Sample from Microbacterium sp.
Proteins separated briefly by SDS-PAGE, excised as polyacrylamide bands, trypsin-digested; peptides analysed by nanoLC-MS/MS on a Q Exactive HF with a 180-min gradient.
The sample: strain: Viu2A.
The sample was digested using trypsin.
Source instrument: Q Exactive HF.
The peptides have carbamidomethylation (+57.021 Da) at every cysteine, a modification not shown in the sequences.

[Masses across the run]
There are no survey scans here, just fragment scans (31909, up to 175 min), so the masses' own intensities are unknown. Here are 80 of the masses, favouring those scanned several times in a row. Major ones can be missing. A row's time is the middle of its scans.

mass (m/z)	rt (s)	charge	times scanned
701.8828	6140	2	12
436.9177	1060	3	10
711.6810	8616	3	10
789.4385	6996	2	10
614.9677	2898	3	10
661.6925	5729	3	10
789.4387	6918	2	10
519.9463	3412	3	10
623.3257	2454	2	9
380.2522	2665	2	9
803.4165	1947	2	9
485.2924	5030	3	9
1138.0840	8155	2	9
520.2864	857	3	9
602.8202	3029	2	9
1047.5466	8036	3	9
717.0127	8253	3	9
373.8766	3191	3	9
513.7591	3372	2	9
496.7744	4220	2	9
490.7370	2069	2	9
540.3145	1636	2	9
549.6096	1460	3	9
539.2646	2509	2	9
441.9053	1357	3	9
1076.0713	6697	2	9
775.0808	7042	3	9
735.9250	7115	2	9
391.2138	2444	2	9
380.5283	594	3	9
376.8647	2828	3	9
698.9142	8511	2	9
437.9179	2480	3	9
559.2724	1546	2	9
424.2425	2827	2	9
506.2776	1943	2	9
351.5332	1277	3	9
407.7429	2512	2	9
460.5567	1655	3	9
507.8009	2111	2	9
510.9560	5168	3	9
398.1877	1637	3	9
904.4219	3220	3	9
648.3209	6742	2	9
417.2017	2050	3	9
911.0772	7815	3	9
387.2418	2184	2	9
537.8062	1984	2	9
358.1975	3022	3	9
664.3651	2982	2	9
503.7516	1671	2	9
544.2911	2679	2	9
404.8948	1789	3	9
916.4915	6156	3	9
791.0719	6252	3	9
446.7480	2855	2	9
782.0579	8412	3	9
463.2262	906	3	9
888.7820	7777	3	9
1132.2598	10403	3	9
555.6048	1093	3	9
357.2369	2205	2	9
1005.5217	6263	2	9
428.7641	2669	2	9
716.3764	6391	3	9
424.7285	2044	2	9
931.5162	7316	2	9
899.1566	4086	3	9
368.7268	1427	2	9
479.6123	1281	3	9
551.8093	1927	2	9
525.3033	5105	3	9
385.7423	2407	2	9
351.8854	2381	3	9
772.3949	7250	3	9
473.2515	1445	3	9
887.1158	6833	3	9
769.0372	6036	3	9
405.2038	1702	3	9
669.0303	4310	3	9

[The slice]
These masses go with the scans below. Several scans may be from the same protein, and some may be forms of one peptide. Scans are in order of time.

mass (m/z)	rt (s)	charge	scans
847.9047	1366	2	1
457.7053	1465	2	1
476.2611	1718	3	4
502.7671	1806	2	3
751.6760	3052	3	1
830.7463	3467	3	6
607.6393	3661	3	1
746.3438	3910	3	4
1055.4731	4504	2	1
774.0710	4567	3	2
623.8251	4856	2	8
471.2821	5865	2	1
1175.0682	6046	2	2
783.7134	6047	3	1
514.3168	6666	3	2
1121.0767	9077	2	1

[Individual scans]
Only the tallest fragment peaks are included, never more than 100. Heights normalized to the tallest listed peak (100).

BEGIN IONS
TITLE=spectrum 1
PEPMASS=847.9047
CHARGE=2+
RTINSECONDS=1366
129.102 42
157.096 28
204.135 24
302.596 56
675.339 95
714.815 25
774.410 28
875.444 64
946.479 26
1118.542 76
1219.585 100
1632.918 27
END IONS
Call: GVATM[Oxidation]TGDATVNQQTGK
Confidence: firm, 99%
Fragment assignments:
m/z 204.135: y2
m/z 675.339: y6
m/z 774.410: y7
m/z 875.444: y8
m/z 946.479: y9
m/z 1118.542: y11
m/z 1219.585: y12
m/z 157.096: b2
m/z 129.102: a2

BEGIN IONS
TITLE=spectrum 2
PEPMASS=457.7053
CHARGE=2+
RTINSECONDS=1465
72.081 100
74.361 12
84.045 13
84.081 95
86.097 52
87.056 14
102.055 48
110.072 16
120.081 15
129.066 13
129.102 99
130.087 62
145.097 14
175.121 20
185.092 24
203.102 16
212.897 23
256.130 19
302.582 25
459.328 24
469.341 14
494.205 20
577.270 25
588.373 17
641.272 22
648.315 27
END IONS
Call: TTAFGM[Oxidation]DR
Confidence: firm, 99%
Fragment assignments:
m/z 175.121: y1
m/z 494.205: y4
m/z 641.272: y5
m/z 203.102: b2
m/z 577.270: y5-CH4SO
m/z 648.315: y6-CH4SO
m/z 185.092: b2-H2O
m/z 256.130: b3-H2O
m/z 120.081: immonium F

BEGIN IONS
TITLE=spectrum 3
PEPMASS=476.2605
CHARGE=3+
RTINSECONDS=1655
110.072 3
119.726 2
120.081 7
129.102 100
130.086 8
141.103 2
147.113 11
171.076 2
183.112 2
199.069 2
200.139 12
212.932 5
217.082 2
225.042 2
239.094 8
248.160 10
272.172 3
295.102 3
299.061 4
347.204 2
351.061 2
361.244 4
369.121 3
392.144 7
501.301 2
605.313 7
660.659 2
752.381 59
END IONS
Call: no reliable match

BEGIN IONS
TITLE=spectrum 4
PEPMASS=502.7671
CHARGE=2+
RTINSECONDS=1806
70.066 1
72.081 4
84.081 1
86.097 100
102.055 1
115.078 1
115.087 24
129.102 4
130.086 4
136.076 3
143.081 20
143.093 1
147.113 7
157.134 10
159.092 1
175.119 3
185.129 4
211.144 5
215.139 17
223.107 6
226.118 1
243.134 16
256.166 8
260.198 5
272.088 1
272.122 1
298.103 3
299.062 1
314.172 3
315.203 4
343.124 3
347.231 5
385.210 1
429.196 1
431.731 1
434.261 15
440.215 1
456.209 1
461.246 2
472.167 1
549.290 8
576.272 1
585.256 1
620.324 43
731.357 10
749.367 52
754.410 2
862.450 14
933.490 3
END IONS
Call: AAIEADSSLK
Confidence: firm, 99%
Fragment assignments:
m/z 147.113: y1
m/z 260.198: y2
m/z 347.231: y3
m/z 434.261: y4
m/z 549.290: y5
m/z 620.324: y6
m/z 749.367: y7
m/z 862.450: y8
m/z 431.731: y8^2+
m/z 933.490: y9
m/z 143.081: b2
m/z 256.166: b3
m/z 385.210: b4
m/z 129.102: y1-H2O
m/z 130.086: y1-NH3
m/z 731.357: y7-H2O
m/z 115.087: a2
m/z 157.134: AI-CO internal
m/z 185.129: AI internal
m/z 215.139: IE-CO internal
m/z 243.134: IE internal
m/z 314.172: AIE internal
m/z 429.196: IEAD internal
m/z 84.081: immonium K-NH3
m/z 86.097: immonium L/I
m/z 102.055: immonium E

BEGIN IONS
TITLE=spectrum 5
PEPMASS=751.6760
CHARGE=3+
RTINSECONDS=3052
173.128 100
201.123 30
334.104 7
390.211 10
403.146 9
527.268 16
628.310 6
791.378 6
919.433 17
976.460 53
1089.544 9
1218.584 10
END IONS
Call: TVTGEDVGM[Oxidation]EELGGAYTHNTR
Confidence: good, 90%
Fragment assignments:
m/z 390.211: y3
m/z 527.268: y4
m/z 628.310: y5
m/z 791.378: y6
m/z 919.433: y8
m/z 976.460: y9
m/z 1089.544: y10
m/z 1218.584: y11
m/z 201.123: b2
m/z 173.128: a2
m/z 334.104: GM[Oxidation]E internal
m/z 403.146: TGED internal

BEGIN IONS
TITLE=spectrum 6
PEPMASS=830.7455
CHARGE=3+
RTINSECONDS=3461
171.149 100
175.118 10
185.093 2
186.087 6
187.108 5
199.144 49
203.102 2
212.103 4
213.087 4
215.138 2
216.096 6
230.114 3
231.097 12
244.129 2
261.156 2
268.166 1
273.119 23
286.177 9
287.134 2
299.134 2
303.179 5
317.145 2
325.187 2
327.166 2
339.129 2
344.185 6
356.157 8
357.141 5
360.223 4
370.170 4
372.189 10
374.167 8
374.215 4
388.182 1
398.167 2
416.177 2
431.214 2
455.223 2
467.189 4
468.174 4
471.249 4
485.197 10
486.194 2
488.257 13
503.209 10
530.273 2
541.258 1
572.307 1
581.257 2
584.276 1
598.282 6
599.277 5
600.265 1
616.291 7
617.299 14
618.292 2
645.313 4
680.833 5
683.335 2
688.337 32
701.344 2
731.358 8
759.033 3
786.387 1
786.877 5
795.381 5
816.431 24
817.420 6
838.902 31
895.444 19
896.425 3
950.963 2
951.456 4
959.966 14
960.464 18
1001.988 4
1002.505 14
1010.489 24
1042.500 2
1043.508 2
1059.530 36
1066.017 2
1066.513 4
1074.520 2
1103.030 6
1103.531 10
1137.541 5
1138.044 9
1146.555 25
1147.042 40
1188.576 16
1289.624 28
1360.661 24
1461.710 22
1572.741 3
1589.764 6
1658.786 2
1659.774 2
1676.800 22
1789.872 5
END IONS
Call: VVSGQTEISQTATEGWKAENAQR
Confidence: firm, 99%
Fragment assignments:
m/z 175.118: y1
m/z 303.179: y2
m/z 374.215: y3
m/z 488.257: y4
m/z 617.299: y5
m/z 688.337: y6
m/z 816.431: y7
m/z 1002.505: y8
m/z 1059.530: y9
m/z 530.273: y9^2+
m/z 1188.576: y10
m/z 1289.624: y11
m/z 645.313: y11^2+
m/z 1360.661: y12
m/z 680.833: y12^2+
m/z 1461.710: y13
m/z 731.358: y13^2+
m/z 1589.764: y14
m/z 795.381: y14^2+
m/z 1676.800: y15
m/z 838.902: y15^2+
m/z 1789.872: y16
m/z 895.444: y16^2+
m/z 959.966: y17^2+
m/z 1010.489: y18^2+
m/z 1074.520: y19^2+
m/z 1103.030: y20^2+
m/z 1146.555: y21^2+
m/z 199.144: b2
m/z 286.177: b3
m/z 572.307: b6
m/z 701.344: b7
m/z 1001.988: b19^2+
m/z 1042.500: y9-NH3
m/z 1572.741: y14-NH3
m/z 786.387: y14-H2O^2+
m/z 786.877: y14-NH3^2+
m/z 1658.786: y15-H2O
m/z 1659.774: y15-NH3
m/z 950.963: y17-H2O^2+
m/z 951.456: y17-NH3^2+
m/z 1137.541: y21-H2O^2+
m/z 268.166: b3-H2O
m/z 325.187: b4-H2O
m/z 683.335: b7-H2O
m/z 171.149: a2
m/z 186.087: GQ internal
m/z 187.108: VS internal
m/z 203.102: TE-CO internal
m/z 212.103: QT-H2O internal
m/z 213.087: TE-H2O internal
m/z 216.096: SQ internal
m/z 230.114: QT internal
m/z 231.097: TE internal
m/z 244.129: VSG internal
m/z 273.119: SGQ internal
m/z 287.134: GQT internal
m/z 299.134: SQT-H2O internal
m/z 317.145: SQT internal
m/z 372.189: VSGQ internal
m/z 374.167: SGQT internal
m/z 388.182: SQTA internal
m/z 416.177: GQTE internal
m/z 431.214: TEIS internal
m/z 960.464: y17^2+ M+1
m/z 1043.508: y9-NH3 M+1
m/z 1103.531: y20^2+ M+1
m/z 1138.044: y21-H2O^2+ M+1

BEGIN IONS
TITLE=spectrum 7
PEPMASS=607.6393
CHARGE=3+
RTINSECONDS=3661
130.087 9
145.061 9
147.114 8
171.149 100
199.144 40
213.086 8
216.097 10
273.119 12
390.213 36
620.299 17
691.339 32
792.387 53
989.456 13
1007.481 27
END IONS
Compared with scan 6, this peptide measures about 669.32 Da lighter. Shared peaks include that scan's b2. Moved by the same mass: scan 6's y7 to 147.114 (y1 here), y9 to 390.213 (y3 here), y11 to 620.299 (y5 here), y12 to 691.339 (y6 here), y13 to 792.387 (y7 here).
Call: VVSGQTEISQTATEGWK
Confidence: good, 90%
Fragment assignments:
m/z 147.114: y1
m/z 390.213: y3
m/z 620.299: y5
m/z 691.339: y6
m/z 792.387: y7
m/z 1007.481: y9
m/z 199.144: b2
m/z 130.087: y1-NH3
m/z 989.456: y9-H2O
m/z 171.149: a2
m/z 145.061: SG internal
m/z 216.097: SQ internal
m/z 273.119: SGQ internal

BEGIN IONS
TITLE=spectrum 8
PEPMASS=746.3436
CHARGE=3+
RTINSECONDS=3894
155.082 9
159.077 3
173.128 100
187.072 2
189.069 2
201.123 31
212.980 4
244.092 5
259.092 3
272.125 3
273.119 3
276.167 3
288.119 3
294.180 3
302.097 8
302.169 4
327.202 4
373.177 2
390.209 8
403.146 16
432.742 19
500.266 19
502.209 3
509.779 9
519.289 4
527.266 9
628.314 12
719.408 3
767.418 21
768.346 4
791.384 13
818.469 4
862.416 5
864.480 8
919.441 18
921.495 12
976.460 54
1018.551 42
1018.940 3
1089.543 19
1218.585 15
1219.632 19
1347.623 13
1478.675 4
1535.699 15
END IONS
Compared with scan 5, the neutral mass is about 16.00 Da lighter. Recurring here: that scan's y3, y4, y5, y6, y8, y9, y10 and y11.
Call: TVTGEDVGMEELGGAYTHNTR
Confidence: firm, 99%
Fragment assignments:
m/z 276.167: y2
m/z 390.209: y3
m/z 527.266: y4
m/z 628.314: y5
m/z 791.384: y6
m/z 862.416: y7
m/z 919.441: y8
m/z 976.460: y9
m/z 1089.543: y10
m/z 1218.585: y11
m/z 1347.623: y12
m/z 1478.675: y13
m/z 1535.699: y14
m/z 768.346: y14^2+
m/z 1018.940: y19^2+
m/z 201.123: b2
m/z 302.169: b3
m/z 373.177: y3-NH3
m/z 173.128: a2
m/z 187.072: GE internal
m/z 189.069: GM internal
m/z 259.092: EE internal
m/z 272.125: DVG internal
m/z 288.119: TGE internal
m/z 302.097: GED internal
m/z 403.146: TGED internal
Apparently also in the isolation window: SANEPTKPTPPVPGPPAVPMPR, 3+, precursor 746.40. Ions: b2 159.077, b3 273.119, y4 500.266, y7 767.418, y8 864.480, y9 921.495, y10 1018.551, b12 1219.632

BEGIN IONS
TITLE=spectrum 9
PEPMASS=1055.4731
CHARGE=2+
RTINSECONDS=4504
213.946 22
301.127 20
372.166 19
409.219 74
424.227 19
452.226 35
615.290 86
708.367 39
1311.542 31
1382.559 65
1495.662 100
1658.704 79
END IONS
Call: SGVAHYLAEDEDDAIDYAR
Confidence: good, 90%
Fragment assignments:
m/z 409.219: y3
m/z 708.367: y6
m/z 1311.542: y11
m/z 1382.559: y12
m/z 1495.662: y13
m/z 1658.704: y14
m/z 452.226: b5
m/z 615.290: b6
m/z 424.227: a5
m/z 372.166: AHY internal

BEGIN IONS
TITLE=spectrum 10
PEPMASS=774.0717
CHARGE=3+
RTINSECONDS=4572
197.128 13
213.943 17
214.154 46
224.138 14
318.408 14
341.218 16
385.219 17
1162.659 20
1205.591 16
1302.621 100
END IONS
Call: QLVADGVVVHPGPDALQYAQDK
Confidence: tentative, 60%
Other contenders: something else - tentative, 40%
Fragment assignments:
m/z 1205.591: y11
m/z 1302.621: y12
m/z 341.218: b3
m/z 224.138: b2-H2O
m/z 214.154: a2

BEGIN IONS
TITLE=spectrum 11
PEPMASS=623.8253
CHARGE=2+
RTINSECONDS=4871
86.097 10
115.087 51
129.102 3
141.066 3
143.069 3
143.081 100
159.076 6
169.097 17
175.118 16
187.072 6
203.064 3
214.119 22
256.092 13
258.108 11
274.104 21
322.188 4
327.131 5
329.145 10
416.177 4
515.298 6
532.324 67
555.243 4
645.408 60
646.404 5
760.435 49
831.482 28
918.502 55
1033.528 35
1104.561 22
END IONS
Call: AAADSADLPLFR
Confidence: firm, 99%
Fragment assignments:
m/z 175.118: y1
m/z 322.188: y2
m/z 532.324: y4
m/z 645.408: y5
m/z 760.435: y6
m/z 831.482: y7
m/z 918.502: y8
m/z 1033.528: y9
m/z 1104.561: y10
m/z 143.081: b2
m/z 214.119: b3
m/z 329.145: b4
m/z 416.177: b5
m/z 515.298: y4-NH3
m/z 115.087: a2
m/z 141.066: SA-H2O internal
m/z 159.076: SA internal
m/z 187.072: AD internal
m/z 203.064: DS internal
m/z 256.092: ADS-H2O internal
m/z 258.108: AAD internal
m/z 274.104: ADS internal
m/z 86.097: immonium L/I

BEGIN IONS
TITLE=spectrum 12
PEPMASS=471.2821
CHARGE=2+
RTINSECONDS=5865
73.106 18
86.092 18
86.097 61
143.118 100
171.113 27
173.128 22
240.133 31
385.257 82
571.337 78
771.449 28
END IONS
Call: GLSLWPLR
Confidence: good, 90%
Fragment assignments:
m/z 385.257: y3
m/z 571.337: y4
m/z 771.449: y6
m/z 171.113: b2
m/z 240.133: b3-H2O
m/z 143.118: a2
m/z 86.097: immonium L/I

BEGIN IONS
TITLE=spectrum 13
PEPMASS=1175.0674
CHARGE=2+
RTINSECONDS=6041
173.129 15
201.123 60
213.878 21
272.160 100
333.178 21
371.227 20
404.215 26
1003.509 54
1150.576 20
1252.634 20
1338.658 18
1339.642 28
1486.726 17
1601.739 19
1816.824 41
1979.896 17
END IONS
Call: TVAVYSQDFSTFGGSLGEVAGEK
Confidence: good, 90%
Fragment assignments:
m/z 333.178: y3
m/z 404.215: y4
m/z 1003.509: y11
m/z 1150.576: y12
m/z 1338.658: y14
m/z 201.123: b2
m/z 272.160: b3
m/z 371.227: b4
m/z 173.129: a2

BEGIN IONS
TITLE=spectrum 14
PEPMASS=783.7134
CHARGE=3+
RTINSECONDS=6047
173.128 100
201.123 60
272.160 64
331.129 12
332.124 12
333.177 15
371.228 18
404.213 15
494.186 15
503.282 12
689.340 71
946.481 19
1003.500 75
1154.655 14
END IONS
Same neutral mass as scan 13, in a different charge state and at about the same time. The peaks in common include scan 13's b2, b3, b4, y3, y4 and y11.
Call: TVAVYSQDFSTFGGSLGEVAGEK
Confidence: good, 90%
Fragment assignments:
m/z 333.177: y3
m/z 404.213: y4
m/z 503.282: y5
m/z 689.340: y7
m/z 946.481: y10
m/z 1003.500: y11
m/z 201.123: b2
m/z 272.160: b3
m/z 371.228: b4
m/z 173.128: a2
m/z 494.186: YSQD internal

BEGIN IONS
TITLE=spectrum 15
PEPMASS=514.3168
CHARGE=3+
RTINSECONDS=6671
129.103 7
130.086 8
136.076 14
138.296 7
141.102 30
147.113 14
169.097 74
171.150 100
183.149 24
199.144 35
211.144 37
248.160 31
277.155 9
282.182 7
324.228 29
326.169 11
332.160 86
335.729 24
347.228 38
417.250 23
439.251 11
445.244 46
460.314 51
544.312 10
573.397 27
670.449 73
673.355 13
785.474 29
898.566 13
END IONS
Call: VVPAYLLDPIIVTK
Confidence: firm, 99%
Fragment assignments:
m/z 147.113: y1
m/z 248.160: y2
m/z 347.228: y3
m/z 460.314: y4
m/z 573.397: y5
m/z 670.449: y6
m/z 335.729: y6^2+
m/z 785.474: y7
m/z 898.566: y8
m/z 199.144: b2
m/z 129.103: y1-H2O
m/z 130.086: y1-NH3
m/z 171.150: a2
m/z 141.102: PA-CO internal
m/z 169.097: PA internal
m/z 183.149: PI-CO internal
m/z 211.144: PI internal
m/z 277.155: YL internal
m/z 324.228: PII internal
m/z 326.169: LDP internal
m/z 332.160: PAY internal
m/z 445.244: PAYL internal
m/z 673.355: PAYLLD internal
m/z 136.076: immonium Y

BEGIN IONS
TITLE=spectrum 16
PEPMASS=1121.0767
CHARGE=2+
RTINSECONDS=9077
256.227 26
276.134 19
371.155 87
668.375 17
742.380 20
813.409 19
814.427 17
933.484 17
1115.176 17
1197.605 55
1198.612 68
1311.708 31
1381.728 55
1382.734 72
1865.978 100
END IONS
Call: AGFTPGTDIALGLDVAATEFFK
Confidence: tentative, 60%
Other contenders: something else - tentative, 40%
Fragment assignments:
m/z 742.380: y6
m/z 813.409: y7
m/z 1197.605: y11
m/z 1381.728: y13
m/z 276.134: b3
m/z 371.155: PGTD internal
m/z 1198.612: y11 M+1
m/z 1382.734: y13 M+1

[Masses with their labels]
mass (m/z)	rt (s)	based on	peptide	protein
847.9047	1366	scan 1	GVATM[Oxidation]TGDATVNQQTGK	Nitrate reductase (A0AAD3X235)
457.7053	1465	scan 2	TTAFGM[Oxidation]DR	Acyl-CoA carboxylase subunit beta (A0AAJ5VDB9)
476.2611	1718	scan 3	unlabelled	-
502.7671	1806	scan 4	AAIEADSSLK	infB
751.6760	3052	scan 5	TVTGEDVGM[Oxidation]EELGGAYTHNTR	Acyl-CoA carboxylase subunit beta (A0AAJ5VDB9)
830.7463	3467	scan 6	VVSGQTEISQTATEGWKAENAQR	xylF
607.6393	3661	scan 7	VVSGQTEISQTATEGWK	xylF
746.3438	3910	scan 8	TVTGEDVGMEELGGAYTHNTR	Acyl-CoA carboxylase subunit beta (A0AAJ5VDB9)
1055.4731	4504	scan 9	SGVAHYLAEDEDDAIDYAR	Acyl-CoA carboxylase subunit beta (A0AAJ5VDB9)
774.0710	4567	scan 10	QLVADGVVVHPGPDALQYAQDK (uncertain)	purK, if the peptide is right
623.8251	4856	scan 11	AAADSADLPLFR	eno
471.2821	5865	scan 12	GLSLWPLR	Lysophospholipid acyltransferase family protein (A0AAJ5SGR9)
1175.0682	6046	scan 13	TVAVYSQDFSTFGGSLGEVAGEK	Acyl-CoA carboxylase subunit beta (A0AAJ5VDB9)
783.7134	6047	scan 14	TVAVYSQDFSTFGGSLGEVAGEK	Acyl-CoA carboxylase subunit beta (A0AAJ5VDB9)
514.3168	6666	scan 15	VVPAYLLDPIIVTK	xylF
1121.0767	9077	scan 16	AGFTPGTDIALGLDVAATEFFK (uncertain)	eno, if the peptide is right

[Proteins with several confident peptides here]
- Scans 2, 5, 8, 9, 13 and 14: 4 peptides of Acyl-CoA carboxylase subunit beta (PWF71_05670, A0AAJ5VDB9, Microbacterium maritypicum). These scans cover residues 71-78, 97-119 and 212-251 of its 532 residues.
- Scans 6, 7 and 15: 3 peptides of Sugar ABC transporter substrate-binding protein (xylF, A0A4Y4BA09, Microbacterium maritypicum). These scans cover residues 212-234 and 337-350 of its 371 residues.